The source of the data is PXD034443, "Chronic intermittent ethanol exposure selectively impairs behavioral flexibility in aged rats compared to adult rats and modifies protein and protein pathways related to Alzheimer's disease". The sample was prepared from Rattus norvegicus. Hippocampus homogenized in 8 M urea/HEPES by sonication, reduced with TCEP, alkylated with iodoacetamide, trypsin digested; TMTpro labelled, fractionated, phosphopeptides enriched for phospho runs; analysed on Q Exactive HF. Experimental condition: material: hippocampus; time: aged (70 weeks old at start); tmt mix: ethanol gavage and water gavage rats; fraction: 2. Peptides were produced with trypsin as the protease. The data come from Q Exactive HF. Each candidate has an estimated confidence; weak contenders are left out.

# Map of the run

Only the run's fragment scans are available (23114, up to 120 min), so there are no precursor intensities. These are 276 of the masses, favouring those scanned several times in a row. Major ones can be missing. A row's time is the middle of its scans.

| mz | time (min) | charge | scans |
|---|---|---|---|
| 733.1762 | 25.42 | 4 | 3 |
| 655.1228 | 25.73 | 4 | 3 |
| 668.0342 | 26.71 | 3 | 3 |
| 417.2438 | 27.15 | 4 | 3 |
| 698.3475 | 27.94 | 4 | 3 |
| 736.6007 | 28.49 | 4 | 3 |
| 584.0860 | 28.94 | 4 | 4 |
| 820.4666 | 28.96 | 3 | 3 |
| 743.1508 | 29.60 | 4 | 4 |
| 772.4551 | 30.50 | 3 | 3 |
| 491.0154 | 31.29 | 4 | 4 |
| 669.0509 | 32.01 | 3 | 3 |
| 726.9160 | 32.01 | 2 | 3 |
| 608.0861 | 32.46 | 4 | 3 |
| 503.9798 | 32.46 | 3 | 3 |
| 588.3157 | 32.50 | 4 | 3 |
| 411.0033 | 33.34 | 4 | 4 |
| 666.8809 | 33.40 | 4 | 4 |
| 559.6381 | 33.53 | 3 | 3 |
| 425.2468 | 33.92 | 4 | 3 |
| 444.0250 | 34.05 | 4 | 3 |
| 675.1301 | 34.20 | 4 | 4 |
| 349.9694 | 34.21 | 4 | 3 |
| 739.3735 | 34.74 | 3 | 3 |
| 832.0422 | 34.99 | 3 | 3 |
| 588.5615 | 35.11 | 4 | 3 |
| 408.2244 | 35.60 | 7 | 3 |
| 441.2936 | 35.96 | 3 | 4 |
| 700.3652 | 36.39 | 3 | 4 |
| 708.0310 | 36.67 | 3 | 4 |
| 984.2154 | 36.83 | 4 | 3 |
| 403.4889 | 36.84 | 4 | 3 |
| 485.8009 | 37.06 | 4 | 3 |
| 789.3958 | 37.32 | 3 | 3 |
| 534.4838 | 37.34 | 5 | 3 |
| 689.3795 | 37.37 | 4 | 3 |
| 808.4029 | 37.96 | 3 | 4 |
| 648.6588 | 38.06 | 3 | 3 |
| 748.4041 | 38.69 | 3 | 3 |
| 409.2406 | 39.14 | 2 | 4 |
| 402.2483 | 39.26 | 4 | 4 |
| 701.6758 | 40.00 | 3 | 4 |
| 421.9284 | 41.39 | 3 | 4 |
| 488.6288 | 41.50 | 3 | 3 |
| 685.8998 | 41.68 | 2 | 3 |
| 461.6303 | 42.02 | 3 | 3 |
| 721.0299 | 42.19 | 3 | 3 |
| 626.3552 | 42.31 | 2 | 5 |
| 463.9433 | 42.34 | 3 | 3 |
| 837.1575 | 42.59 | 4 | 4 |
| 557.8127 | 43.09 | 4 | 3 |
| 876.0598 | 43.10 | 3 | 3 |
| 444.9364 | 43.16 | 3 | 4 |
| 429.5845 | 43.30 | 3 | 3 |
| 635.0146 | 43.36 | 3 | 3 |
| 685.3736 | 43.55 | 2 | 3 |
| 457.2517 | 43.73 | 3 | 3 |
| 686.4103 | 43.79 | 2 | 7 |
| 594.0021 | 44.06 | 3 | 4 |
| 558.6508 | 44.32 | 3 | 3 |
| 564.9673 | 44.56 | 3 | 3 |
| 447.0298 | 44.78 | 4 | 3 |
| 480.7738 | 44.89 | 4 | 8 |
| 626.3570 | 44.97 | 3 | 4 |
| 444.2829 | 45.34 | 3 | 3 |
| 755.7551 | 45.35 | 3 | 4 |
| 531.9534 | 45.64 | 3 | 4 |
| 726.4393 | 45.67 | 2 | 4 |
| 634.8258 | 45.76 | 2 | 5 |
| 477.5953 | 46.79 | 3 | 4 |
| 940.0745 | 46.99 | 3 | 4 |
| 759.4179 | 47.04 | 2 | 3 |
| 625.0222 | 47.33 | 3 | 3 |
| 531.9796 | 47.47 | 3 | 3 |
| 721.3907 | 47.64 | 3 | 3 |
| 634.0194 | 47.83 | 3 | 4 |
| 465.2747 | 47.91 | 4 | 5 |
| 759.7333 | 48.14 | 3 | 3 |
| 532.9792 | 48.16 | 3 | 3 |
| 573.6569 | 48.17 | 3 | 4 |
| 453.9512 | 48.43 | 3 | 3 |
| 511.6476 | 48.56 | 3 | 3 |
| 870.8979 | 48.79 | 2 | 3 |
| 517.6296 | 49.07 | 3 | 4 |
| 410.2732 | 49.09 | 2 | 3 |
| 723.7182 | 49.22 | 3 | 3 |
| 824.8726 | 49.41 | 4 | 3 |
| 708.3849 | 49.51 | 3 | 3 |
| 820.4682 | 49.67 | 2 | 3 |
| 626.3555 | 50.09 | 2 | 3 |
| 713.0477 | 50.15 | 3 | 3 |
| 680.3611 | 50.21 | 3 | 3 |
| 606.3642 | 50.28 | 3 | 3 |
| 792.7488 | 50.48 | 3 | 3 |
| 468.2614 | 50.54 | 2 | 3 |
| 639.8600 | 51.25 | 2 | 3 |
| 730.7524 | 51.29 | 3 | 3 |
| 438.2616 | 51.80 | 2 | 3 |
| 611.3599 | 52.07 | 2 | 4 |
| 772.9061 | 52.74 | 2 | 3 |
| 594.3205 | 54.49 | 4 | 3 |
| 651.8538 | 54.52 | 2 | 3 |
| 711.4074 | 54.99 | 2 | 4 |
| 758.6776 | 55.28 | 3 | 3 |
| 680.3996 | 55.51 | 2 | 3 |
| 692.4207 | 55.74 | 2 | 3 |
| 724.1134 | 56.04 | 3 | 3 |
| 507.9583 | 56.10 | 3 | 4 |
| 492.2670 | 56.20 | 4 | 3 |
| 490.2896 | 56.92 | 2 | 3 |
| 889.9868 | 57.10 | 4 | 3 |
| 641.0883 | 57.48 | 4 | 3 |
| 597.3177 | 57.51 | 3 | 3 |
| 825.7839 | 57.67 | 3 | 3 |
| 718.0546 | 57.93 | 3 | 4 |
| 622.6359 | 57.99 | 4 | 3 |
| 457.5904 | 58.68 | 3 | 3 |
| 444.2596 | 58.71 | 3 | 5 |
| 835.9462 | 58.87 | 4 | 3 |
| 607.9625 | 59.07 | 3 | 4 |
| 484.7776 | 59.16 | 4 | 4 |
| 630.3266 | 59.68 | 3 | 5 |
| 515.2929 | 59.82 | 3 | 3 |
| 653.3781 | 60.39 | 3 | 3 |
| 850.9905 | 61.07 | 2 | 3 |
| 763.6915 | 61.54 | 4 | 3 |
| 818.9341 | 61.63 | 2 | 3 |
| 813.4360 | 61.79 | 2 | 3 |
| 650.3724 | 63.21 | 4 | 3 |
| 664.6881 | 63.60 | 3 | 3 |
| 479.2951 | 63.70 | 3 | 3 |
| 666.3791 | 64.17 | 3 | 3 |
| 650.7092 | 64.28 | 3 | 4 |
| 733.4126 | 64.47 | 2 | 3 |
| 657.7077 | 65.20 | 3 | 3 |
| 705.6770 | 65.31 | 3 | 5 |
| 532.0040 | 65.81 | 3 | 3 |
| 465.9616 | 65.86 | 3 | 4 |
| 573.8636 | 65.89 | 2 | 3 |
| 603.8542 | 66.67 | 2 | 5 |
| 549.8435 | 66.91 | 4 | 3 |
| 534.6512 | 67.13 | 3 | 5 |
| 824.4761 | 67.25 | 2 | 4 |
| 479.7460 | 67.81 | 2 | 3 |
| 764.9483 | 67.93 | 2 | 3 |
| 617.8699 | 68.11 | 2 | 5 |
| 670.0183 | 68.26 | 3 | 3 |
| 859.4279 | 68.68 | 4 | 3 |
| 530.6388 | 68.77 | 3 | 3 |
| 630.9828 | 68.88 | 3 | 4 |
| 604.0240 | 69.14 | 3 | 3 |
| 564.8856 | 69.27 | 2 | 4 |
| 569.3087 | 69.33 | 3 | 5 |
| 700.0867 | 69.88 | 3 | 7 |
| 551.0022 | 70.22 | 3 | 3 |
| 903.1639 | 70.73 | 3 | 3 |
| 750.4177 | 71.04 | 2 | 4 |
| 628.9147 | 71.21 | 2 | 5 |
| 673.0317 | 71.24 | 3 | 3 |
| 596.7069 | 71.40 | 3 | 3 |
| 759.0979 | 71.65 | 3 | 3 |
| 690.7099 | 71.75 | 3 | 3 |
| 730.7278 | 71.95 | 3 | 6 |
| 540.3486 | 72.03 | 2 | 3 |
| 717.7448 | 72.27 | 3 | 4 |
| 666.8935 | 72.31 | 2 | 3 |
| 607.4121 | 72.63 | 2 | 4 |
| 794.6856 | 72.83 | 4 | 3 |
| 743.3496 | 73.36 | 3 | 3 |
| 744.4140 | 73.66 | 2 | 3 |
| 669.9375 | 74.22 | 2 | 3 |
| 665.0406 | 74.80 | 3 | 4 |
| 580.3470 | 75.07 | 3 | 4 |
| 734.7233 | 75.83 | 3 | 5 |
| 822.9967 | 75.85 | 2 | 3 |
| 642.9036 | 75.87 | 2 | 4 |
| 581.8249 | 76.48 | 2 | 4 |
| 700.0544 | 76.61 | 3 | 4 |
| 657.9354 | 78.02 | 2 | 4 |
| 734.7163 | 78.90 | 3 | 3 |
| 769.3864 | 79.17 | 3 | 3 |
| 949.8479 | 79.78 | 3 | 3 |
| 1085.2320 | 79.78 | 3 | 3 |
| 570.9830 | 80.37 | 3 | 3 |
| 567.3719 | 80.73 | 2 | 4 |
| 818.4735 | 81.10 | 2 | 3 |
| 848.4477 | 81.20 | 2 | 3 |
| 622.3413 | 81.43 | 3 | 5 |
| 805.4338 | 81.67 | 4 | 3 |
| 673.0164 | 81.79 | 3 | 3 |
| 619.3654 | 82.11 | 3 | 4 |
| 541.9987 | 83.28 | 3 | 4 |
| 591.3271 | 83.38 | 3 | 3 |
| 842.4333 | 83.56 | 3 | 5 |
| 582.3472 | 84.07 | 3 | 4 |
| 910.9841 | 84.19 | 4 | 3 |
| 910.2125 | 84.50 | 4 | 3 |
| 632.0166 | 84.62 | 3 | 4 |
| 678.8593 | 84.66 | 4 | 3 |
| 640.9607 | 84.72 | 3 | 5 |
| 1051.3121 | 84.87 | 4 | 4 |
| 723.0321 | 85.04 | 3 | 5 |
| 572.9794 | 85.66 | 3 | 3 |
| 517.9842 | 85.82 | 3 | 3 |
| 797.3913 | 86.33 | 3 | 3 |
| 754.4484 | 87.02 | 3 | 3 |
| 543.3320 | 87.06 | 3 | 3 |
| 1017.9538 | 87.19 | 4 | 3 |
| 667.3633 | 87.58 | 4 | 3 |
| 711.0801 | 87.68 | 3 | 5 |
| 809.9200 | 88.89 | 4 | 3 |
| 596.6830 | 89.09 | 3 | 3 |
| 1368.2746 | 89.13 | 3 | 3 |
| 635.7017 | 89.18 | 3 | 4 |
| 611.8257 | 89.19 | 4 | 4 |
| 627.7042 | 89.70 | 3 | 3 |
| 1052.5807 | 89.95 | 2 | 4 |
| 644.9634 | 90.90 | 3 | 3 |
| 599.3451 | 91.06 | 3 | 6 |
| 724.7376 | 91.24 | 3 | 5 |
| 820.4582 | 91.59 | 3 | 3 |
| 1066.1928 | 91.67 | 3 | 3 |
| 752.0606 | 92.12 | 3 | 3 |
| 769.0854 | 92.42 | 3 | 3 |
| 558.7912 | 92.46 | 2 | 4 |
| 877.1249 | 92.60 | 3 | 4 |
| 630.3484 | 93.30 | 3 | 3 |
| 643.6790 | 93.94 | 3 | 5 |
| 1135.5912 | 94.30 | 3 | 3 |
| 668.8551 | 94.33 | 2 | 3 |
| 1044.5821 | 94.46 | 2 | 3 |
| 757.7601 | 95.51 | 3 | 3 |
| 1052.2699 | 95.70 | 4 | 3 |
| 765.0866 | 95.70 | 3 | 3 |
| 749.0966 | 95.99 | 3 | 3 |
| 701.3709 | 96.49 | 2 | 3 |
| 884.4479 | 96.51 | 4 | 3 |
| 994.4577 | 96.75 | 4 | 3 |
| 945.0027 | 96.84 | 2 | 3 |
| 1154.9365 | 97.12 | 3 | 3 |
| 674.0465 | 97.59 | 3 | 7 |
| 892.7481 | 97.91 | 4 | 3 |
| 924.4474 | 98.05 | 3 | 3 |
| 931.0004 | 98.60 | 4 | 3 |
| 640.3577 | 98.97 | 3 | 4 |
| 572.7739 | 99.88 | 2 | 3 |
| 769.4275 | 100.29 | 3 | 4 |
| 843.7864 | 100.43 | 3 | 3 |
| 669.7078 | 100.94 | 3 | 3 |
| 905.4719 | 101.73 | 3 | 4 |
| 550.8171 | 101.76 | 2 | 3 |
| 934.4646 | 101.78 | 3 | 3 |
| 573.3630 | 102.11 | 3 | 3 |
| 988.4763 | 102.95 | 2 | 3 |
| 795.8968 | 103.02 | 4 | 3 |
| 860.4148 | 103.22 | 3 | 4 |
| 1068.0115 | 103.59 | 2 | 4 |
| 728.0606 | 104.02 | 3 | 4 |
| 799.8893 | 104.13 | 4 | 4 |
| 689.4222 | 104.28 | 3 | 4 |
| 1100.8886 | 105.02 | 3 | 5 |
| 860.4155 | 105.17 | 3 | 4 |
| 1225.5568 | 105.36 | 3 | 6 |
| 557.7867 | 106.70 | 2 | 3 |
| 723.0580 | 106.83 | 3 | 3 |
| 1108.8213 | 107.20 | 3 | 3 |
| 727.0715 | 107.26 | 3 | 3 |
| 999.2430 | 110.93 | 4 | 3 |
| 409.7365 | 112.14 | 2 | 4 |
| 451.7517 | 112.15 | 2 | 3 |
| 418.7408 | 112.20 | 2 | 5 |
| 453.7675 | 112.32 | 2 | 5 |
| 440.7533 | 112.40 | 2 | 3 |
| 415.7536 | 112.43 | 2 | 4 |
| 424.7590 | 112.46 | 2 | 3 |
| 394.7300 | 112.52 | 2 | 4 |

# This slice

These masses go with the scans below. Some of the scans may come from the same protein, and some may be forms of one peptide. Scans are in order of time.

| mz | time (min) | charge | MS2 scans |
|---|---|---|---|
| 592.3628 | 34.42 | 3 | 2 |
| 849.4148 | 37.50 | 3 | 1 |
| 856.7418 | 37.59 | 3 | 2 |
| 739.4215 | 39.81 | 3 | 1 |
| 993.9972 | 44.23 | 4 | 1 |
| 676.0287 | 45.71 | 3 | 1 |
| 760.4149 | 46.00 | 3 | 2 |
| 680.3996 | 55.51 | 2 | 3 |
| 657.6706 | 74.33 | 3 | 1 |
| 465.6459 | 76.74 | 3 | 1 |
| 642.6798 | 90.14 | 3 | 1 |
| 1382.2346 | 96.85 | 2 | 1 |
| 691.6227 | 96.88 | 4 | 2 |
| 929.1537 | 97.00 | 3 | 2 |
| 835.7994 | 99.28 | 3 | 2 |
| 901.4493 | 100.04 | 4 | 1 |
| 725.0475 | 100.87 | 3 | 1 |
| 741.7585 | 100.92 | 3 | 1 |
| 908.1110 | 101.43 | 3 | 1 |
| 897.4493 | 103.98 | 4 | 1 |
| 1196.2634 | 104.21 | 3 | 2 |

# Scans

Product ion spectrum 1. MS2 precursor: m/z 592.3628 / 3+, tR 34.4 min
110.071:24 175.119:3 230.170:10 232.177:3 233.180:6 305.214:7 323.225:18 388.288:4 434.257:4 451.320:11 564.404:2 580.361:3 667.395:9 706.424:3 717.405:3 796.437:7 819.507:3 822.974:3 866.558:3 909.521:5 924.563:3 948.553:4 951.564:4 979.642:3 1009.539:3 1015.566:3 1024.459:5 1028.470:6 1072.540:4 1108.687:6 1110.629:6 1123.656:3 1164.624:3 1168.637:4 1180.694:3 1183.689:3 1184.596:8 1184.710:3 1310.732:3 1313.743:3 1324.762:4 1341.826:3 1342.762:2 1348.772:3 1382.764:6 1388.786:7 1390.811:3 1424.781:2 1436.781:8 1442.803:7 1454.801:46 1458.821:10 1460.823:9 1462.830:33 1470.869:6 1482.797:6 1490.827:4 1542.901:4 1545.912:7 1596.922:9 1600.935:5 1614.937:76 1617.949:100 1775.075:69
Interpreted peaks: y1+ (451.320), y2+ (580.361), y3+ (667.395), y4+ (796.437), y5+ (909.521), y6+ (1341.826), b1+ (434.257), b2+ (866.558), b3+ (979.642), b4+ (1108.687), b6+ (1324.762), parent+ (1775.075), tag ion (305.214)
Top candidate: (+304.21)-EK(+304.21)IESEK(+304.21)
Est. probability: 80%
Runners-up: (+304.21)-EK(+304.21)LESEK(+304.21) [10%]

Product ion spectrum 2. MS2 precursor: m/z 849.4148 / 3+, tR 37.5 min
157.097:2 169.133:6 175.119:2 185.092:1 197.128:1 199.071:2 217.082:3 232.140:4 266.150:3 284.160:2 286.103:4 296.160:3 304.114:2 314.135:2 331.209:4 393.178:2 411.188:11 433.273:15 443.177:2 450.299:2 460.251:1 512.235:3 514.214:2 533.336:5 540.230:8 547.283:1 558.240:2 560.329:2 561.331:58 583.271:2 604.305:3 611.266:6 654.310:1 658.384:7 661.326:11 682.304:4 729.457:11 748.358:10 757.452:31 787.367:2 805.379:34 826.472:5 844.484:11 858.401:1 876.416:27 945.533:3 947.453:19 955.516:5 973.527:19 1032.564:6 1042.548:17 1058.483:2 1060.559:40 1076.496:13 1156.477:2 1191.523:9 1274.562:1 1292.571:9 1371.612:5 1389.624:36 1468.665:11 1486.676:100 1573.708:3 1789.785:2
Interpreted peaks: y1+ (175.119), y2+ (232.140), y3+ (331.209), y4+ (460.251), y5+ (547.283), y6+ (604.305), y7+ (661.326), y8+ (748.358), y9+ (805.379), y10+ (876.416), y11+ (947.453), y12+ (1076.496), y13+ (1191.523), y14+ (1292.571), y15+ (1389.624), y16+ (1486.676), y17+ (1573.708), y19+ (1789.785), b1+ (433.273), b2+ (561.331), b3+ (658.384), b4+ (757.452), b5+ (844.484), b6+ (973.527), b7+ (1060.559), y10-H2O+ (858.401), y12-H2O+ (1058.483), y14-H2O+ (1274.562), y15-H2O+ (1371.612), y16-H2O+ (1468.665), b5-H2O+ (826.472), b6-H2O+ (955.516), b7-H2O+ (1042.548), a2+ (533.336), a4+ (729.457), a6+ (945.533), a7+ (1032.564), internal VG (157.097), internal PV-CO (169.133), internal SP (185.092), internal PV (197.128), internal SE-H2O (199.071), internal SE (217.082), internal PVS-H2O (266.150), internal PVS (284.160), internal SES-H2O (286.103), internal PPT (296.160), internal SES (304.114), internal ESP (314.135), internal ESPP (411.188), internal PTDE (443.177), internal PTDEA (514.214), internal PPTDE (540.230), internal PPTDEA (611.266)
Top candidate: (+304.21)-QQPVSESPPTDEAAGSGGSEVGR
Est. probability: 99%

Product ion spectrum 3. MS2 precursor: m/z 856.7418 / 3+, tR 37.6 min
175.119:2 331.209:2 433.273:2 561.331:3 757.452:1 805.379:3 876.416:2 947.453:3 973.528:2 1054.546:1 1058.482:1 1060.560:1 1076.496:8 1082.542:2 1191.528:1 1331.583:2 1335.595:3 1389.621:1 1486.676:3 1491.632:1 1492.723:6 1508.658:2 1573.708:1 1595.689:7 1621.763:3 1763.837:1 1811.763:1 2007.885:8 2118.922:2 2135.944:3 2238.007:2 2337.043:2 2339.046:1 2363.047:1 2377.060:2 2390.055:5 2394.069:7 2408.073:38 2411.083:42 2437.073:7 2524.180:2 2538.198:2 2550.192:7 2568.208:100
Compared with scan 2, the neutral mass is about 21.98 Da heavier. The peaks in common include that scan's y9+, y10+, y11+, y12+, y13+, y15+, y16+ and y17+. Shifted by that mass: scan 2's b7+ to 1082.542, y19+ to 1811.763.
Interpreted peaks: y1+ (175.119), y3+ (331.209), y9+ (805.379), y10+ (876.416), y11+ (947.453), y12+ (1076.496), y13+ (1191.528), y15+ (1389.621), y16+ (1486.676), y17+ (1573.708), y19+ (1811.763), y21+ (2007.885), y22+ (2135.944), b1+ (433.273), b2+ (561.331), b4+ (757.452), b7+ (1082.542), b11+ (1492.723), b12+ (1621.763), b14+ (1763.837), b20+ (2238.007), y12-H2O+ (1058.482), y22-NH3+ (2118.922), b22-NH3+ (2377.060), a7+ (1054.546), parent+ (2568.208)
Top candidate: (+304.21)-QQPVSESPPTDEAAGSGGSEVGR plus a sodium ion in place of a proton (+21.982 Da), site not determined
Est. probability: 90%

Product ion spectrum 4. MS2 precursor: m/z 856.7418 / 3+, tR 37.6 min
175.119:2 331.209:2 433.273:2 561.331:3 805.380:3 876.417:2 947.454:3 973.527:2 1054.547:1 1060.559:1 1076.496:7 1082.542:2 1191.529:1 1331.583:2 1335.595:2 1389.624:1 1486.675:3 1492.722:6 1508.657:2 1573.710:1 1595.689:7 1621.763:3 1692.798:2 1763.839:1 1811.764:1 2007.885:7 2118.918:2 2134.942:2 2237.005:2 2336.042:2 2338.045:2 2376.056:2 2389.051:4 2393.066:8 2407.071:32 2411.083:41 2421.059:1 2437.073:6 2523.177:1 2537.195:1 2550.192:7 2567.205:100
The same precursor as scan 3 and at about the same time. The peaks in common include scan 3's y11+, y12+, y13+, y15+, y16+, y17+, y19+ and y21+.
Interpreted peaks: y1+ (175.119), y3+ (331.209), y9+ (805.380), y10+ (876.417), y11+ (947.454), y12+ (1076.496), y13+ (1191.529), y15+ (1389.624), y16+ (1486.675), y17+ (1573.710), y19+ (1811.764), y21+ (2007.885), b1+ (433.273), b2+ (561.331), b7+ (1082.542), b11+ (1492.722), b12+ (1621.763), b13+ (1692.798), b14+ (1763.839), y22-NH3+ (2118.918), a7+ (1054.547)
Top candidate: (+304.21)-QQPVSESPPTDEAAGSGGSEVGR plus a sodium ion in place of a proton (+21.982 Da), site not determined
Est. probability: 90%

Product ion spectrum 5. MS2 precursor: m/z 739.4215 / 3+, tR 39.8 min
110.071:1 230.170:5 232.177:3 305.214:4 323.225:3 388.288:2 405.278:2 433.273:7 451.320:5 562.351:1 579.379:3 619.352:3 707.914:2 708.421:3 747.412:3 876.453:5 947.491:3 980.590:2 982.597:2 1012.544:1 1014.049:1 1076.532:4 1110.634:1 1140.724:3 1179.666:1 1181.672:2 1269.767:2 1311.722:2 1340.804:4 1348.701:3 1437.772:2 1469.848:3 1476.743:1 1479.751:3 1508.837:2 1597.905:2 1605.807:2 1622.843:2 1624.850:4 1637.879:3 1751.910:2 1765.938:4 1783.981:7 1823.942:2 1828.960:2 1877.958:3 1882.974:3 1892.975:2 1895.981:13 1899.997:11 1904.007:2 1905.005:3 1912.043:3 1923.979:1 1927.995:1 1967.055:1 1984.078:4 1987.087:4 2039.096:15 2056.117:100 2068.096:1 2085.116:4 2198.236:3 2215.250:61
Interpreted peaks: y1+ (451.320), y2+ (579.379), y3+ (708.421), y4+ (1140.724), y5+ (1269.767), y6+ (1340.804), y7+ (1469.848), y8+ (1597.905), y9+ (1783.981), b1+ (433.273), b2+ (619.352), b3+ (747.412), b4+ (876.453), b5+ (947.491), b6+ (1076.532), b7+ (1508.837), b8+ (1637.879), b9+ (1765.938), y2-NH3+ (562.351), a1+ (405.278), tag ion (305.214)
Top candidate: (+304.21)-QWQEAEK(+304.21)EQK(+304.21)
Est. probability: 99%

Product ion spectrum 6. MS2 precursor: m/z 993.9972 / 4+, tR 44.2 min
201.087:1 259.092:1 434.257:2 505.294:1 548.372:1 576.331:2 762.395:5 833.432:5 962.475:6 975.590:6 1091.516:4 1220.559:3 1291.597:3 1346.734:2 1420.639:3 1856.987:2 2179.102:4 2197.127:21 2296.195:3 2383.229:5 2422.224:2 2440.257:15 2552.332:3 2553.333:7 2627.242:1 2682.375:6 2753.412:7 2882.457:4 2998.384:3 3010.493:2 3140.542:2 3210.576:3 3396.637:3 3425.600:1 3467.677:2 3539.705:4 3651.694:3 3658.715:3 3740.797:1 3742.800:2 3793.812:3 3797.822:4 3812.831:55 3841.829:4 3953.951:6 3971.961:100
Interpreted peaks: y2+ (548.372), y6+ (975.590), y10+ (1346.734), y15+ (1856.987), y19+ (2197.127), y20+ (2296.195), y21+ (2383.229), y22+ (2440.257), y23+ (2553.333), y24+ (2682.375), y25+ (2753.412), y26+ (2882.457), y28+ (3140.542), y33+ (3539.705), b1+ (434.257), b2+ (505.294), b3+ (576.331), b5+ (762.395), b6+ (833.432), b7+ (962.475), b8+ (1091.516), b9+ (1220.559), b10+ (1291.597), b11+ (1420.639), b24+ (2627.242), b28+ (2998.384), b32+ (3425.600), y19-H2O+ (2179.102), y22-H2O+ (2422.224)
Top candidate: (+304.21)-EAAGEAEEEAELGSVPGGERPAGEGQGEPSSRPK(+304.21)
Est. probability: 99%

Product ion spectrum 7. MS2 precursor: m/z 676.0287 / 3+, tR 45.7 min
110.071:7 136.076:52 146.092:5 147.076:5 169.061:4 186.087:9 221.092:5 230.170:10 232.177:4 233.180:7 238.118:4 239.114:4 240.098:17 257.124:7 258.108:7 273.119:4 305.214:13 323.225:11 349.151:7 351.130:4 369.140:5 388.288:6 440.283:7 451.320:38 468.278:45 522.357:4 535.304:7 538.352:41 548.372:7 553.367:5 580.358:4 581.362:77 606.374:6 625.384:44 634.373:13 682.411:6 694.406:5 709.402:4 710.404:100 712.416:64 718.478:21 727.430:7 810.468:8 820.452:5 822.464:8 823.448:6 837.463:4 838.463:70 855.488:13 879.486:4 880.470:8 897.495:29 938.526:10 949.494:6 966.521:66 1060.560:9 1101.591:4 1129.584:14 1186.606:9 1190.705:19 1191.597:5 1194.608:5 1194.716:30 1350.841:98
Interpreted peaks: y1+ (451.320), y2+ (538.352), y3+ (625.384), y4+ (712.416), y6+ (897.495), y7+ (1060.560), b1+ (468.278), b2+ (581.362), b3+ (710.404), b4+ (838.463), b5+ (966.521), b6+ (1129.584), b7+ (1186.606), y4-H2O+ (694.406), y5-H2O+ (822.464), y5-NH3+ (823.448), y6-H2O+ (879.486), y6-NH3+ (880.470), b4-H2O+ (820.452), b5-NH3+ (949.494), a1+ (440.283), a2+ (553.367), a3+ (682.411), a4+ (810.468), a5+ (938.526), a6+ (1101.591), internal GQ (186.087), internal YG (221.092), internal EQ-H2O (240.098), internal QQ (257.124), internal EQ (258.108), internal GQS (273.119), internal QYG (349.151), Y immonium (136.076), tag ion (305.214)
Top candidate: (+304.21)-YIEQQYGQSSSK(+304.21)
Est. probability: 99%

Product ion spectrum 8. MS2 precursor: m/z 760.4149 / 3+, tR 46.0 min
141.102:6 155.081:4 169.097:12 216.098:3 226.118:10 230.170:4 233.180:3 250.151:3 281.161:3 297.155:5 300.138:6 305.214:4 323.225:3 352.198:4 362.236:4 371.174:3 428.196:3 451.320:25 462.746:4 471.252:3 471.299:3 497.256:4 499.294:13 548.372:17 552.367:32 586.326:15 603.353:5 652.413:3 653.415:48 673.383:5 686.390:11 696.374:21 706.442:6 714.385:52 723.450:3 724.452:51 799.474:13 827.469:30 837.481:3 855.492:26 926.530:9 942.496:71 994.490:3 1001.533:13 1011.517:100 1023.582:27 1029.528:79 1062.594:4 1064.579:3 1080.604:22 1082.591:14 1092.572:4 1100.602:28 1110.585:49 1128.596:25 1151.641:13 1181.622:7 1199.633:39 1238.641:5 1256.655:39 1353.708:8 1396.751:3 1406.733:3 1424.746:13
Interpreted peaks: y1+ (451.320), y2+ (552.367), y3+ (653.415), y4+ (724.452), y5+ (855.492), y6+ (926.530), y7+ (1023.582), y8+ (1080.604), y9+ (1151.641), b1+ (362.236), b2+ (499.294), b2++ (250.151), b3+ (586.326), b4+ (714.385), b5+ (827.469), b6+ (942.496), b7+ (1029.528), b8+ (1128.596), b9+ (1199.633), b10+ (1256.655), b11+ (1353.708), b12+ (1424.746), y4-H2O+ (706.442), y5-H2O+ (837.481), y8-H2O+ (1062.594), b4-H2O+ (696.374), b6-H2O++ (462.746), b7-H2O+ (1011.517), b8-H2O+ (1110.585), b9-H2O+ (1181.622), b10-H2O+ (1238.641), b12-H2O+ (1406.733), a2+ (471.299), a4+ (686.390), a5+ (799.474), a7+ (1001.533), a8+ (1100.602), a12+ (1396.751), internal PA-CO (141.102), internal GP (155.081), internal PA (169.097), internal SQ (216.098), internal AGP (226.118), internal AGPA (297.155), internal PAM (300.138), internal PAMA (371.174), tag ion (305.214)
Top candidate: (+304.21)-GHSQIDSVAGPAMATTK(+304.21)
Est. probability: 99%

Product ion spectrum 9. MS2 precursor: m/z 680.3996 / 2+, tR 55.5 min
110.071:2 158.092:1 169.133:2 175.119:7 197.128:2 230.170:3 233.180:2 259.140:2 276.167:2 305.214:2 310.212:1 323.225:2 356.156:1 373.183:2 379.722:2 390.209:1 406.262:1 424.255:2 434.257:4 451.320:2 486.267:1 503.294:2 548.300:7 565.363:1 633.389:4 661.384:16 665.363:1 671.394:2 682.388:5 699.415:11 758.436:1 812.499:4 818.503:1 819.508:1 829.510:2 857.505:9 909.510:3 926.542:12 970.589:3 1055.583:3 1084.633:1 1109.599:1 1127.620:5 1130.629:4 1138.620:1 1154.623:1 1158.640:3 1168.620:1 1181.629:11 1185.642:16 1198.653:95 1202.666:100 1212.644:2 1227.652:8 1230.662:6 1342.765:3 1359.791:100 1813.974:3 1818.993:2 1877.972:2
Interpreted peaks: y1+ (175.119), y2+ (276.167), y3+ (390.209), y4+ (503.294), y6+ (699.415), y7+ (812.499), y8+ (926.542), b1+ (434.257), b2+ (548.300), b3+ (661.384), b4+ (758.436), b5+ (857.505), b6+ (970.589), b7+ (1084.633), y1-NH3+ (158.092), y2-NH3+ (259.140), y3-NH3+ (373.183), y4-NH3+ (486.267), y6-NH3+ (682.388), y8-NH3+ (909.510), a1+ (406.262), a3+ (633.389), a5+ (829.510), parent-H2O++ (671.394), parent+ (1359.791), internal LPV (310.212), internal NLPV (424.255), tag ion (305.214)
Top candidate: (+304.21)-ENLPVLNTR
Est. probability: 99%

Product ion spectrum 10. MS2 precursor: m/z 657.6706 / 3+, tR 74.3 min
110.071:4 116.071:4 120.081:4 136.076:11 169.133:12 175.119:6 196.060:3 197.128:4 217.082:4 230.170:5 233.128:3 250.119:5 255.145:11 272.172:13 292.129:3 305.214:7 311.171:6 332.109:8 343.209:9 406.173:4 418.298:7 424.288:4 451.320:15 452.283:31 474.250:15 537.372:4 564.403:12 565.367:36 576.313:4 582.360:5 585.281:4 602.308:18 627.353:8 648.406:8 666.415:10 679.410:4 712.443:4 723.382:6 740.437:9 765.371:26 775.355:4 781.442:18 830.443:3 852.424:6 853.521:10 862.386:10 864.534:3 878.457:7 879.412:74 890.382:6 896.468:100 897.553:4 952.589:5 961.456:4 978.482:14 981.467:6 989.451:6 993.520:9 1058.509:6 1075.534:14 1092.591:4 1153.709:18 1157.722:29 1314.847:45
Interpreted peaks: y1+ (175.119), y2+ (272.172), y3+ (343.209), y4+ (474.250), y5+ (602.308), y6+ (765.371), y7+ (879.412), y8+ (978.482), y9+ (1075.534), b1+ (452.283), b2+ (565.367), b3+ (666.415), b4+ (781.442), b5+ (896.468), b6+ (993.520), b7+ (1092.591), y2-NH3+ (255.145), y5-NH3+ (585.281), y7-NH3+ (862.386), y8-NH3+ (961.456), y9-NH3+ (1058.509), b3-H2O+ (648.406), b5-H2O+ (878.457), a1+ (424.288), a2+ (537.372), internal PV-CO (169.133), internal PV (197.128), internal TD (217.082), internal YQ (292.129), internal PVN (311.171), internal TDD (332.109), internal NYQ (406.173), F immonium (120.081), Y immonium (136.076), tag ion (305.214)
Top candidate: (+304.21)-FITDDPVNYQMAPR
Est. probability: 99%

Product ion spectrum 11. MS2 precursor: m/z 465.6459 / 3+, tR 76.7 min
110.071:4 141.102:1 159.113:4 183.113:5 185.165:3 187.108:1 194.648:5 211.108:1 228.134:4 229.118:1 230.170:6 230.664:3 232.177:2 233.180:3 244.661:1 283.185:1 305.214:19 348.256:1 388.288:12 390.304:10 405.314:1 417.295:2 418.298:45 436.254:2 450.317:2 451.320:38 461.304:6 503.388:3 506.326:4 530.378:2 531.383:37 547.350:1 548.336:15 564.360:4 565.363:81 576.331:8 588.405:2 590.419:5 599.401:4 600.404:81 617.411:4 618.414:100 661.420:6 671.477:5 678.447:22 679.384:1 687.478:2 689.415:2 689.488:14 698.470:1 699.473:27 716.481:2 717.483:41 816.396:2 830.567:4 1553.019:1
Interpreted peaks: y1+ (451.320), y2+ (565.363), y2++ (283.185), y3+ (678.447), b1+ (418.298), b2+ (531.383), b3+ (618.414), b4+ (717.483), b5+ (830.567), y2-H2O+ (547.350), y2-NH3+ (548.336), y3-NH3+ (661.420), b3-H2O+ (600.404), b4-H2O+ (699.473), a1+ (390.304), a2+ (503.388), a3+ (590.419), a4+ (689.488), internal SV-CO (159.113), internal SV (187.108), internal LN (228.134), tag ion (305.214)
Top candidate: (+304.21)-LISVLNK(+304.21)
Est. probability: 99%

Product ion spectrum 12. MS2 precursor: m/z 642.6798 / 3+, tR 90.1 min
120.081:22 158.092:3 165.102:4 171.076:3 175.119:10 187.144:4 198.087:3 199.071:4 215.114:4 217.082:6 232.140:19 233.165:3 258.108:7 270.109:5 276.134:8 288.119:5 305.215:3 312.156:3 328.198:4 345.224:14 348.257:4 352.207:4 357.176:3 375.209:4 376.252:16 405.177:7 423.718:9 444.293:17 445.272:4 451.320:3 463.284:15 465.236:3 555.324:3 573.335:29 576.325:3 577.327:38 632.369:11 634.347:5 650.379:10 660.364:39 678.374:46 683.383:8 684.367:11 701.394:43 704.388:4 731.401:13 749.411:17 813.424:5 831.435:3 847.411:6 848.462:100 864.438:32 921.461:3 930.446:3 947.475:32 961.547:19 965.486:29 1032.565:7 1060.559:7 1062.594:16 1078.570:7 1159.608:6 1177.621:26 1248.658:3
Interpreted peaks: y1+ (175.119), y2+ (232.140), y3+ (345.224), y4+ (444.293), y5+ (573.335), y6+ (701.394), y7+ (848.462), y8+ (961.547), y9+ (1062.594), y10+ (1177.621), y11+ (1248.658), b1+ (376.252), b2+ (463.284), b3+ (577.327), b4+ (678.374), b5+ (749.411), b6+ (864.438), b7+ (965.486), b8+ (1078.570), y1-NH3+ (158.092), y2-NH3+ (215.114), y3-NH3+ (328.198), y5-H2O+ (555.324), y6-H2O+ (683.383), y6-NH3+ (684.367), y7-NH3+ (831.435), y10-H2O+ (1159.608), b2-H2O+ (445.272), b4-H2O+ (660.364), b5-H2O+ (731.401), b6-NH3+ (847.411), b7-H2O+ (947.475), b8-H2O+ (1060.559), a1+ (348.257), a4+ (650.379), internal DT-H2O (199.071), internal DT (217.082), internal QE (258.108), internal TAD-H2O (270.109), internal FQ (276.134), internal TAD (288.119), internal QEV (357.176), internal FQE (405.177), F immonium (120.081), tag ion (305.215)
Top candidate: (+304.21)-ASNTADTLFQEVLGR
Est. probability: 99%

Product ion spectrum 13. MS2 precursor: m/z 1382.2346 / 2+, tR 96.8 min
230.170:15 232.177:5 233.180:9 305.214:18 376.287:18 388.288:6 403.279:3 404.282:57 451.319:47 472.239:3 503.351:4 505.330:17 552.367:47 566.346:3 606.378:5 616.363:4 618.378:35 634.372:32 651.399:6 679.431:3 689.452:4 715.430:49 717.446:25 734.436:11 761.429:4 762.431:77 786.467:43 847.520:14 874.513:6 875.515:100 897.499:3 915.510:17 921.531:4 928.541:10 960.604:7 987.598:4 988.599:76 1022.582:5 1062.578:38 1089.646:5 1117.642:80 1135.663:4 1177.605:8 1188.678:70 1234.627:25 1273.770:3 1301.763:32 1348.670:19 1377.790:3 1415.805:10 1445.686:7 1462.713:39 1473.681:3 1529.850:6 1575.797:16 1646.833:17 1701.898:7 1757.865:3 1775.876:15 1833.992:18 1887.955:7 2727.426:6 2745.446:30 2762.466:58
Interpreted peaks: y1+ (451.319), y2+ (552.367), y3+ (715.430), y4+ (786.467), y5+ (915.510), y6+ (1062.578), y7+ (1177.605), y8+ (1234.627), y9+ (1348.670), y10+ (1462.713), y11+ (1575.797), y12+ (1646.833), y13+ (1775.876), b1+ (404.282), b2+ (505.330), b3+ (634.372), b4+ (762.431), b5+ (875.515), b6+ (988.599), b7+ (1117.642), b8+ (1188.678), b9+ (1301.763), b10+ (1415.805), b11+ (1529.850), b13+ (1701.898), y5-H2O+ (897.499), y10-NH3+ (1445.686), y13-H2O+ (1757.865), b3-H2O+ (616.363), a1+ (376.287), a3+ (606.378), a4+ (734.436), a5+ (847.520), a6+ (960.604), a7+ (1089.646), a9+ (1273.770), internal TEQL (472.239), tag ion (305.214)
Top candidate: (+304.21)-VTEQLIEAINNGDFEAYTK(+304.21)
Est. probability: 99%

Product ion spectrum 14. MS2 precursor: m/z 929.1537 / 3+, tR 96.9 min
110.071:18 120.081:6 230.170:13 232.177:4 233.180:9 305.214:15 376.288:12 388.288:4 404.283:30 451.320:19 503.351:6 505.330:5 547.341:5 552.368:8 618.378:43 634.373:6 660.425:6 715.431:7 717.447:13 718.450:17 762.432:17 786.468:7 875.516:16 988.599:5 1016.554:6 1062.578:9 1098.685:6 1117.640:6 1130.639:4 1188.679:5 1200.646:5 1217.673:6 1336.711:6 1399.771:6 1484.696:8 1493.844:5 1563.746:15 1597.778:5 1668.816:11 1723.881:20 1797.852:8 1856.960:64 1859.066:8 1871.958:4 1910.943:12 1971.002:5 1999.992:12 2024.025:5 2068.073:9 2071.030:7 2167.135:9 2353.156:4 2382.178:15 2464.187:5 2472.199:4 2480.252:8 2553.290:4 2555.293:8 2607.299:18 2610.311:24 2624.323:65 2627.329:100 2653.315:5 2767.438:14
Relative to scan 13, the neutral mass is about 21.98 Da heavier. Recurring here: scan 13's b6+, b7+, b8+, y1+, y2+, y3+, y4+ and y6+. Shifted by that mass: that scan's b13+ to 1723.881, y10+ to 1484.696, y11+ to 1597.778, y12+ to 1668.816, y13+ to 1797.852.
Interpreted peaks: y1+ (451.320), y2+ (552.368), y3+ (715.431), y4+ (786.468), y6+ (1062.578), y10+ (1484.696), y11+ (1597.778), y12+ (1668.816), y13+ (1797.852), y14+ (1910.943), y15+ (2024.025), y18+ (2382.178), b1+ (404.283), b2+ (505.330), b3+ (634.373), b4+ (762.432), b5+ (875.516), b6+ (988.599), b7+ (1117.640), b8+ (1188.679), b13+ (1723.881), b15+ (1999.992), b16+ (2071.030), a1+ (376.288), F immonium (120.081), tag ion (305.214)
Top candidate: (+304.21)-VTEQLIEAINNGDFEAYTK(+304.21) and a sodium ion in place of a proton (+21.982 Da), position not fixed by the fragments
Est. probability: 90%

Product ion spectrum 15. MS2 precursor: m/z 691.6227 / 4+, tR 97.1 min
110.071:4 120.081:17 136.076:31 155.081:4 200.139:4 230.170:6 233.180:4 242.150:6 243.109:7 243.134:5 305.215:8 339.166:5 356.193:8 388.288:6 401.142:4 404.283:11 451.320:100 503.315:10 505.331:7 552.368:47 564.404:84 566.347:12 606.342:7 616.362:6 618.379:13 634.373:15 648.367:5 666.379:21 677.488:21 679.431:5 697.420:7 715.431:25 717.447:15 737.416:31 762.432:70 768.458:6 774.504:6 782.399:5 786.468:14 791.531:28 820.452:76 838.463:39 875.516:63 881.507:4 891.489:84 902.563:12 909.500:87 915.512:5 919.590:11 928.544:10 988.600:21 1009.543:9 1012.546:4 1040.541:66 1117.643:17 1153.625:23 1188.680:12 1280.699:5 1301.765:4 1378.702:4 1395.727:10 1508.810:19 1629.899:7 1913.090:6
The same neutral mass as scan 13, at another charge and at about the same time. Shared peaks include scan 13's b7+, b8+, b9+, y1+, y2+, y3+, y4+ and y5+.
Interpreted peaks: y1+ (451.320), y2+ (552.368), y3+ (715.431), y4+ (786.468), y5+ (915.512), b1+ (404.283), b2+ (505.331), b3+ (634.373), b4+ (762.432), b5+ (875.516), b6+ (988.600), b7+ (1117.643), b8+ (1188.680), b9+ (1301.765), y3-H2O+ (697.420), y4-H2O+ (768.458), b3-H2O+ (616.362), internal NNGD (401.142), F immonium (120.081), Y immonium (136.076), tag ion (305.215)
Top candidate: (+304.21)-VTEQLIEAINNGDFEAYTK(+304.21)
Est. probability: 99%

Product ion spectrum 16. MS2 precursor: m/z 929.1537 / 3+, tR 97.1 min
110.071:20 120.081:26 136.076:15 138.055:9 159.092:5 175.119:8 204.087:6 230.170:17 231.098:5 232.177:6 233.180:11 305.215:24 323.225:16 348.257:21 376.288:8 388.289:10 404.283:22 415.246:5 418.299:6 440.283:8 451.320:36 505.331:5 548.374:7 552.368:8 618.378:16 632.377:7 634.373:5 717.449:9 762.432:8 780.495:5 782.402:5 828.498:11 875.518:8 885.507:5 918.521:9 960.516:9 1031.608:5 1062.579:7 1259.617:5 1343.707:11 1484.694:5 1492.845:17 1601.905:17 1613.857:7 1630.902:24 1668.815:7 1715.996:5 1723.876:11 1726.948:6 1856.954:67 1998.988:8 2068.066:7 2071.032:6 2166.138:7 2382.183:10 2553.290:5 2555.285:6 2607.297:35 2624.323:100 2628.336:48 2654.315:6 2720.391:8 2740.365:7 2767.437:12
Same precursor as scan 14 and at about the same time. Shared peaks include that scan's b13+, b16+, y1+, y2+, y6+, y10+, y12+ and y18+.
Interpreted peaks: y1+ (451.320), y2+ (552.368), y6+ (1062.579), y10+ (1484.694), y12+ (1668.815), y18+ (2382.183), b1+ (404.283), b2+ (505.331), b3+ (634.373), b4+ (762.432), b5+ (875.518), b13+ (1723.876), b16+ (2071.032), a1+ (376.288), F immonium (120.081), Y immonium (136.076), tag ion (305.215)
Top candidate: (+304.21)-VTEQLIEAINNGDFEAYTK(+304.21) with a sodium ion in place of a proton (+21.982 Da); the site is not settled
Est. probability: 90%

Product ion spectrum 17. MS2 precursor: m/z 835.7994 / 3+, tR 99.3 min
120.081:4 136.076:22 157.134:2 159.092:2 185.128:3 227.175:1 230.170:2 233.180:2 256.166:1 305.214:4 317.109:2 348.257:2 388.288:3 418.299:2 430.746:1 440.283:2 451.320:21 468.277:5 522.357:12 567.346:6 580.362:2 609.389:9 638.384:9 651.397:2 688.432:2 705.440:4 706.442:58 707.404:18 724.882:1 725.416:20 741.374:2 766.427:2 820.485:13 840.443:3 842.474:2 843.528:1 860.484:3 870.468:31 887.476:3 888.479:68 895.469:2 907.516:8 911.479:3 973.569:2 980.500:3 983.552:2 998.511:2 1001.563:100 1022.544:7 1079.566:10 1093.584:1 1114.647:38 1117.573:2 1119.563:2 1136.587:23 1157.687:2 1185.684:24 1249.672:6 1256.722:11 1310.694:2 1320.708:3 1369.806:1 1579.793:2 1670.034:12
Interpreted peaks: y1+ (451.320), y2+ (522.357), y3+ (609.389), y4+ (706.442), y5+ (820.485), y6+ (907.516), y7+ (1022.544), y8+ (1079.566), y9+ (1136.587), y10+ (1249.672), y11+ (1320.708), b1+ (468.277), b2+ (567.346), b3+ (638.384), b4+ (725.416), b5+ (888.479), b6+ (1001.563), b7+ (1114.647), b8+ (1185.684), b9+ (1256.722), b10+ (1369.806), y4-H2O+ (688.432), y9-NH3+ (1119.563), b4-H2O+ (707.404), b5-H2O+ (870.468), b6-H2O+ (983.552), a1+ (440.283), a5+ (860.484), a6+ (973.569), a8+ (1157.687), internal LA-CO (157.134), internal LA (185.128), internal LL (227.175), internal LAA (256.166), internal N(+0.98)SN (317.109), Y immonium (136.076), tag ion (305.214)
Top candidate: (+304.21)-YVASYLLAALGGN(+0.98)SNPSAK(+304.21)
Est. probability: 99%

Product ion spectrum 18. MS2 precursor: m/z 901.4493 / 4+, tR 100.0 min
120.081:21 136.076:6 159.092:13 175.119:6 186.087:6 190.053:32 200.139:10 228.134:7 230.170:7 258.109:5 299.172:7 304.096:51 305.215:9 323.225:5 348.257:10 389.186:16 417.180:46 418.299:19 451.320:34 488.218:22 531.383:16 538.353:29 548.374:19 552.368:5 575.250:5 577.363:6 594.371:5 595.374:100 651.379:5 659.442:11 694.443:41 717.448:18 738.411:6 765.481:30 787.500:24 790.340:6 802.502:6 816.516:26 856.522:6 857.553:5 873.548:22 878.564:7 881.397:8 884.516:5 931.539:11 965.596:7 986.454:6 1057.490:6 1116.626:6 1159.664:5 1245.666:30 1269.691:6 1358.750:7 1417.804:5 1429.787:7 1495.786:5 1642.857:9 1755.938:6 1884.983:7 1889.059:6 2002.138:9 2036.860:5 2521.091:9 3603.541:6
Interpreted peaks: y1+ (451.320), y2+ (538.353), y3+ (595.374), y4+ (694.443), y5+ (765.481), y6+ (878.564), y7+ (965.596), b1+ (190.053), b2+ (304.096), b3+ (417.180), b4+ (488.218), b5+ (575.250), b7+ (790.340), y3-H2O+ (577.363), a3+ (389.186), internal GQ (186.087), internal NL-CO (200.139), internal NL (228.134), internal GEA (258.109), internal NLA (299.172), F immonium (120.081), tag ion (305.215)
Top candidate: (+42.01)-M(+15.99)NLASQSGEAGAGQLLFANFNQDNTSLAVGSK(+304.21)
Est. probability: 90%

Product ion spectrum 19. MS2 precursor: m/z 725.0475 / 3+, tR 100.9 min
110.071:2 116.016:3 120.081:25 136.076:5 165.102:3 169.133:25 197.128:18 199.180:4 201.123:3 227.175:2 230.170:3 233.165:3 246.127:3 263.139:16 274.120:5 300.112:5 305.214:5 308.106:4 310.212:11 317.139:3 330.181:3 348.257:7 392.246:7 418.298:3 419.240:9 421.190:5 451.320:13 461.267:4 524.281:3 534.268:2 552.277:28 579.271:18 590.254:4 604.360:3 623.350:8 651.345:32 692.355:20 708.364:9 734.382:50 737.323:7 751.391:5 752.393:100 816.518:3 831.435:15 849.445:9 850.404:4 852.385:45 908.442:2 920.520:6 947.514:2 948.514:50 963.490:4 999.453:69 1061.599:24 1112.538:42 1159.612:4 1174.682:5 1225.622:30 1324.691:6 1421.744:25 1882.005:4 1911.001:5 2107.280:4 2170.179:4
Interpreted peaks: y2+ (263.139), y3+ (419.240), y4+ (579.271), y5+ (692.355), y6+ (852.385), y7+ (999.453), y8+ (1112.538), y9+ (1225.622), y10+ (1324.691), y11+ (1421.744), b1+ (392.246), b2+ (552.277), b3+ (651.345), b4+ (752.393), b5+ (849.445), b6+ (948.514), b7+ (1061.599), b8+ (1174.682), b13+ (1911.001), b2-H2O+ (534.268), b4-H2O+ (734.382), b5-H2O+ (831.435), a2+ (524.281), a3+ (623.350), a6+ (920.520), internal PV-CO (169.133), internal PV (197.128), internal LL-CO (199.180), internal VT (201.123), internal LL (227.175), internal C(+57.02)L-CO (246.127), internal C(+57.02)L (274.120), internal FC(+57.02) (308.106), internal PVL (310.212), internal C(+57.02)R (317.139), internal LFC(+57.02) (421.190), internal C(+57.02)LC(+57.02)R (590.254), F immonium (120.081), tag ion (305.214)
Top candidate: (+304.21)-SC(+57.02)VTPVLLFC(+57.02)LC(+57.02)RPF
Est. probability: 99%

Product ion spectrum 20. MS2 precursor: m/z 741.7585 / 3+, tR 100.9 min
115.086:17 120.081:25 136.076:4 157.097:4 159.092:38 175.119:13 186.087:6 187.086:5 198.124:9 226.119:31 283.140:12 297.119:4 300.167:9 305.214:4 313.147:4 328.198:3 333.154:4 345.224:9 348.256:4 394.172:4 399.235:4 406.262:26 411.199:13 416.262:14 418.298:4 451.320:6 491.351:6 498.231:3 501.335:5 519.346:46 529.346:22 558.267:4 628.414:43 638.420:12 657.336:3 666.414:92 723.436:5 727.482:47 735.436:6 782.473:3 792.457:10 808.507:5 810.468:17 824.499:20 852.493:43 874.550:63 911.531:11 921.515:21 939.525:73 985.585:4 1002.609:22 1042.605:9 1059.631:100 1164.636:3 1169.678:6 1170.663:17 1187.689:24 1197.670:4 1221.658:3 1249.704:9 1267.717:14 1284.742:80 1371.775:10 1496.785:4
Interpreted peaks: y1+ (175.119), y3+ (345.224), y4+ (416.262), y5+ (529.346), y6+ (628.414), y7+ (727.482), y8+ (874.550), y9+ (1002.609), y10+ (1059.631), y11+ (1187.689), y12+ (1284.742), y13+ (1371.775), b1+ (406.262), b2+ (519.346), b3+ (666.414), b4+ (852.493), b5+ (939.525), b7+ (1164.636), b8+ (1221.658), b10+ (1496.785), y3-NH3+ (328.198), y4-NH3+ (399.235), y9-NH3+ (985.585), y10-NH3+ (1042.605), y11-NH3+ (1170.663), y12-NH3+ (1267.717), b2-H2O+ (501.335), b5-H2O+ (921.515), a2+ (491.351), a3+ (638.420), a4+ (824.499), a5+ (911.531), internal QG (186.087), internal PQ-CO (198.124), internal PQ (226.119), internal PQG (283.140), internal GQF (333.154), internal PQGQ (411.199), internal PQGQF (558.267), internal PQGQFV (657.336), F immonium (120.081), W immonium (159.092), tag ion (305.214)
Top candidate: (+304.21)-TIFWSPQGQFVVLAGLR
Est. probability: 99%

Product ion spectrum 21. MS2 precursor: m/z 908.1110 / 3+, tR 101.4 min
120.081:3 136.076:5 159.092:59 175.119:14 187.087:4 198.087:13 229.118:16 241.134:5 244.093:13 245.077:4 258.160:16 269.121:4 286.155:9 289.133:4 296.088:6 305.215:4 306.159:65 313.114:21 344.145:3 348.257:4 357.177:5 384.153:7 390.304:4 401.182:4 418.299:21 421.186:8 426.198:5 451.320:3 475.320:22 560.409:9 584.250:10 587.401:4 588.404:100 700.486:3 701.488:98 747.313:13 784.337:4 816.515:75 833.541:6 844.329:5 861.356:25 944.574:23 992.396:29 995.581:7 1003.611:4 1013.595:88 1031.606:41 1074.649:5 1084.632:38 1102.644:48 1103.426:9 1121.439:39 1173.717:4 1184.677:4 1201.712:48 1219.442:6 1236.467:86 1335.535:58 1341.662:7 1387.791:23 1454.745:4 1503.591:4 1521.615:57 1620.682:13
Interpreted peaks: y1+ (175.119), y2+ (306.159), y3+ (421.186), y4+ (584.250), y5+ (747.313), y6+ (861.356), y7+ (992.396), y8+ (1121.439), y9+ (1236.467), y10+ (1335.535), y11+ (1521.615), y12+ (1620.682), b1+ (418.299), b2+ (475.320), b3+ (588.404), b4+ (701.488), b5+ (816.515), b6+ (944.574), b7+ (1031.606), b8+ (1102.644), b9+ (1201.712), b10+ (1387.791), y2-NH3+ (289.133), y6-NH3+ (844.329), y8-H2O+ (1103.426), y9-NH3+ (1219.442), y11-H2O+ (1503.591), b7-H2O+ (1013.595), b8-H2O+ (1084.632), b9-NH3+ (1184.677), a1+ (390.304), a3+ (560.409), a7+ (1003.611), a8+ (1074.649), a9+ (1173.717), internal LD (229.118), internal DQ (244.093), internal DE (245.077), internal VW-CO (258.160), internal VW (286.155), internal VDE (344.145), internal LDQ (357.177), internal WVD (401.182), Y immonium (136.076), W immonium (159.092), tag ion (305.215)
Top candidate: (+304.21)-IGILDQSAVWVDEMNYYDMR
Est. probability: 99%

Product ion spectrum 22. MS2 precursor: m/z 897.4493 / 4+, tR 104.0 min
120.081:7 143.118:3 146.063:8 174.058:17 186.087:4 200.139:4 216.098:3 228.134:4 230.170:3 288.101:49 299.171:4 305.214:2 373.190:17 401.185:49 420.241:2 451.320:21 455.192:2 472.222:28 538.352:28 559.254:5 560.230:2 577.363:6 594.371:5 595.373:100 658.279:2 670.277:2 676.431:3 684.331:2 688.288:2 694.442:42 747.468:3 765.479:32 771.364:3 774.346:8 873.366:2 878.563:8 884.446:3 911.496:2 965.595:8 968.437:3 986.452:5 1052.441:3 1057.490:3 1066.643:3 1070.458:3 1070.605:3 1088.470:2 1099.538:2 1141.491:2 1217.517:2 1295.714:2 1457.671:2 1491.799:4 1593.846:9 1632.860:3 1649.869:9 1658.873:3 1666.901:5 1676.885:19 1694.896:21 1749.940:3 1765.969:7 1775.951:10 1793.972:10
Against scan 18, this peptide measures about 16.00 Da lighter. Shared peaks include that scan's y1+, y2+, y3+, y4+, y5+, y6+ and y7+. Shifted by that mass: that scan's b1+ to 174.058, b2+ to 288.101, b3+ to 401.185, b4+ to 472.222, b5+ to 559.254.
Interpreted peaks: y1+ (451.320), y2+ (538.352), y3+ (595.373), y4+ (694.442), y5+ (765.479), y6+ (878.563), y7+ (965.595), y8+ (1066.643), y10+ (1295.714), b1+ (174.058), b2+ (288.101), b3+ (401.185), b4+ (472.222), b5+ (559.254), b7+ (774.346), b11+ (1088.470), b15+ (1457.671), y3-H2O+ (577.363), y4-H2O+ (676.431), y5-H2O+ (747.468), b4-NH3+ (455.192), b11-H2O+ (1070.458), b12-H2O+ (1141.491), a1+ (146.063), a3+ (373.190), internal GQ (186.087), internal NL-CO (200.139), internal SQ (216.098), internal NL (228.134), internal NLA (299.171), F immonium (120.081), tag ion (305.214)
Top candidate: (+42.01)-MNLASQSGEAGAGQLLFANFNQDNTSLAVGSK(+304.21)
Est. probability: 99%

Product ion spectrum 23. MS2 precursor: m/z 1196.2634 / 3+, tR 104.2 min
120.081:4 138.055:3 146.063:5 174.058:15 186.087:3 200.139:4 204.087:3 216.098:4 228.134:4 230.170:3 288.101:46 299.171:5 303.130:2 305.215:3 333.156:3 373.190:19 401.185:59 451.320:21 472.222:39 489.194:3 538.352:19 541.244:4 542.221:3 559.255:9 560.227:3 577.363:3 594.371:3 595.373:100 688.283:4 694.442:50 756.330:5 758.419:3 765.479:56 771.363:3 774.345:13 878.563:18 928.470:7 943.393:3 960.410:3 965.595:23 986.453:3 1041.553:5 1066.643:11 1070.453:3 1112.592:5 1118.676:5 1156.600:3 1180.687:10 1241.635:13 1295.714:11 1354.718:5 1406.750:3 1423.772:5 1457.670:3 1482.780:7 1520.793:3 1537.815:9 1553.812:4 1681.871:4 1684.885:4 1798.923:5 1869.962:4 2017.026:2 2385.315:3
Same neutral mass as scan 22, in a different charge state and at about the same time. Recurring here: that scan's y2+, y3+, y4+, y5+, y6+, y7+, y8+ and y10+.
Interpreted peaks: y1+ (451.320), y2+ (538.352), y3+ (595.373), y4+ (694.442), y5+ (765.479), y6+ (878.563), y7+ (965.595), y8+ (1066.643), y9+ (1180.687), y10+ (1295.714), y11+ (1423.772), y12+ (1537.815), y13+ (1684.885), y14+ (1798.923), y15+ (1869.962), y16+ (2017.026), b1+ (174.058), b2+ (288.101), b3+ (401.185), b4+ (472.222), b5+ (559.255), b7+ (774.345), b9+ (960.410), b15+ (1457.670), y3-H2O+ (577.363), y11-NH3+ (1406.750), y12-NH3+ (1520.793), b5-H2O+ (541.244), b7-H2O+ (756.330), b11-H2O+ (1070.453), a1+ (146.063), a3+ (373.190), internal GQ (186.087), internal NL-CO (200.139), internal SQ (216.098), internal NL (228.134), internal NLA (299.171), internal SQS (303.130), internal FAN (333.156), F immonium (120.081), tag ion (305.215)
Top candidate: (+42.01)-MNLASQSGEAGAGQLLFANFNQDNTSLAVGSK(+304.21)
Est. probability: 99%

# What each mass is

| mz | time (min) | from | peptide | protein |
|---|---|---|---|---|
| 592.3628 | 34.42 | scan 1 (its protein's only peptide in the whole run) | (+304.21)-EK(+304.21)IESEK(+304.21) (I or L uncertain) | Rad23b (or a close relative) (rests on one peptide) |
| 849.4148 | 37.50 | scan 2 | (+304.21)-QQPVSESPPTDEAAGSGGSEVGR | Eif3b |
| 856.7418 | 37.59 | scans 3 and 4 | (+304.21)-QQPVSESPPTDEAAGSGGSEVGR plus a sodium ion in place of a proton (+21.982 Da), site not determined | Eif3b |
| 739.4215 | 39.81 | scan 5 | (+304.21)-QWQEAEK(+304.21)EQK(+304.21) | Camsap3 |
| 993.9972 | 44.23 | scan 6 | (+304.21)-EAAGEAEEEAELGSVPGGERPAGEGQGEPSSRPK(+304.21) | Camsap3 |
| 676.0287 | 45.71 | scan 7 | (+304.21)-YIEQQYGQSSSK(+304.21) | Slco1c1 |
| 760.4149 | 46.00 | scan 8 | (+304.21)-GHSQIDSVAGPAMATTK(+304.21) | Dgkh |
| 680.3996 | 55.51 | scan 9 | (+304.21)-ENLPVLNTR | Dgkh |
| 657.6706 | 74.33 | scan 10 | (+304.21)-FITDDPVNYQMAPR | Slco1c1 |
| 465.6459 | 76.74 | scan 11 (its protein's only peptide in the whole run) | (+304.21)-LISVLNK(+304.21) | Hbs1l (rests on one peptide) |
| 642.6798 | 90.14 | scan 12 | (+304.21)-ASNTADTLFQEVLGR | Exoc2 |
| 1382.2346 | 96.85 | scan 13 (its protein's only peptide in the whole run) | (+304.21)-VTEQLIEAINNGDFEAYTK(+304.21) | Camk2d (rests on one peptide) |
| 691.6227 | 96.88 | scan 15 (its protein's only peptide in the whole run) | (+304.21)-VTEQLIEAINNGDFEAYTK(+304.21) | Camk2d (rests on one peptide) |
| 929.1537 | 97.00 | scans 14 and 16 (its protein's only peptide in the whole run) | (+304.21)-VTEQLIEAINNGDFEAYTK(+304.21), carrying a sodium ion in place of a proton (+21.982 Da) at an undetermined site | Camk2d (rests on one peptide) |
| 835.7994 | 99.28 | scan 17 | (+304.21)-YVASYLLAALGGN(+0.98)SNPSAK(+304.21) | Rplp2 |
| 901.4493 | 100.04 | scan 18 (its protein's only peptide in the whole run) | (+42.01)-M(+15.99)NLASQSGEAGAGQLLFANFNQDNTSLAVGSK(+304.21) | Wipi2 (rests on one peptide) |
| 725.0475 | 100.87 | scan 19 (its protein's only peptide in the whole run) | (+304.21)-SC(+57.02)VTPVLLFC(+57.02)LC(+57.02)RPF | Gpr37 (rests on one peptide) |
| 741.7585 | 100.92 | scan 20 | (+304.21)-TIFWSPQGQFVVLAGLR | Eif3b |
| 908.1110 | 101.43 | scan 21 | (+304.21)-IGILDQSAVWVDEMNYYDMR | Exoc2 |
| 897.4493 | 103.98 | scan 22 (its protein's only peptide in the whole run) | (+42.01)-MNLASQSGEAGAGQLLFANFNQDNTSLAVGSK(+304.21) | Wipi2 (rests on one peptide) |
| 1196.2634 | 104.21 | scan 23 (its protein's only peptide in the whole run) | (+42.01)-MNLASQSGEAGAGQLLFANFNQDNTSLAVGSK(+304.21) | Wipi2 (rests on one peptide) |

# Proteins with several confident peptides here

- Scans 2, 3, 4 and 20: 2 peptides of Eukaryotic translation initiation factor 3 subunit B (Eif3b, Q4G061). These scans cover residues 22-44 and 596-612 of its 797 residues.
- Scans 5 and 6: 2 peptides of Calmodulin regulated spectrin-associated protein family, member 3 (Camsap3, A0A8I6AHT4). These scans cover residues 674-707 and 949-958 of its 1281 residues.
- Scans 7 and 10: 2 peptides of Solute carrier organic anion transporter family member 1C1 (Slco1c1, Q9EPZ7). These scans cover residues 320-333 and 383-394 of its 716 residues.
- Scans 8 and 9: 2 peptides of Diacylglycerol kinase (Dgkh, D3ZSZ6). These scans cover residues 878-903 of its 1404 residues.
- Scans 12 and 21: 2 peptides of Exocyst complex component 2 (Exoc2, O54921). These scans cover residues 98-117 and 249-263 of its 924 residues.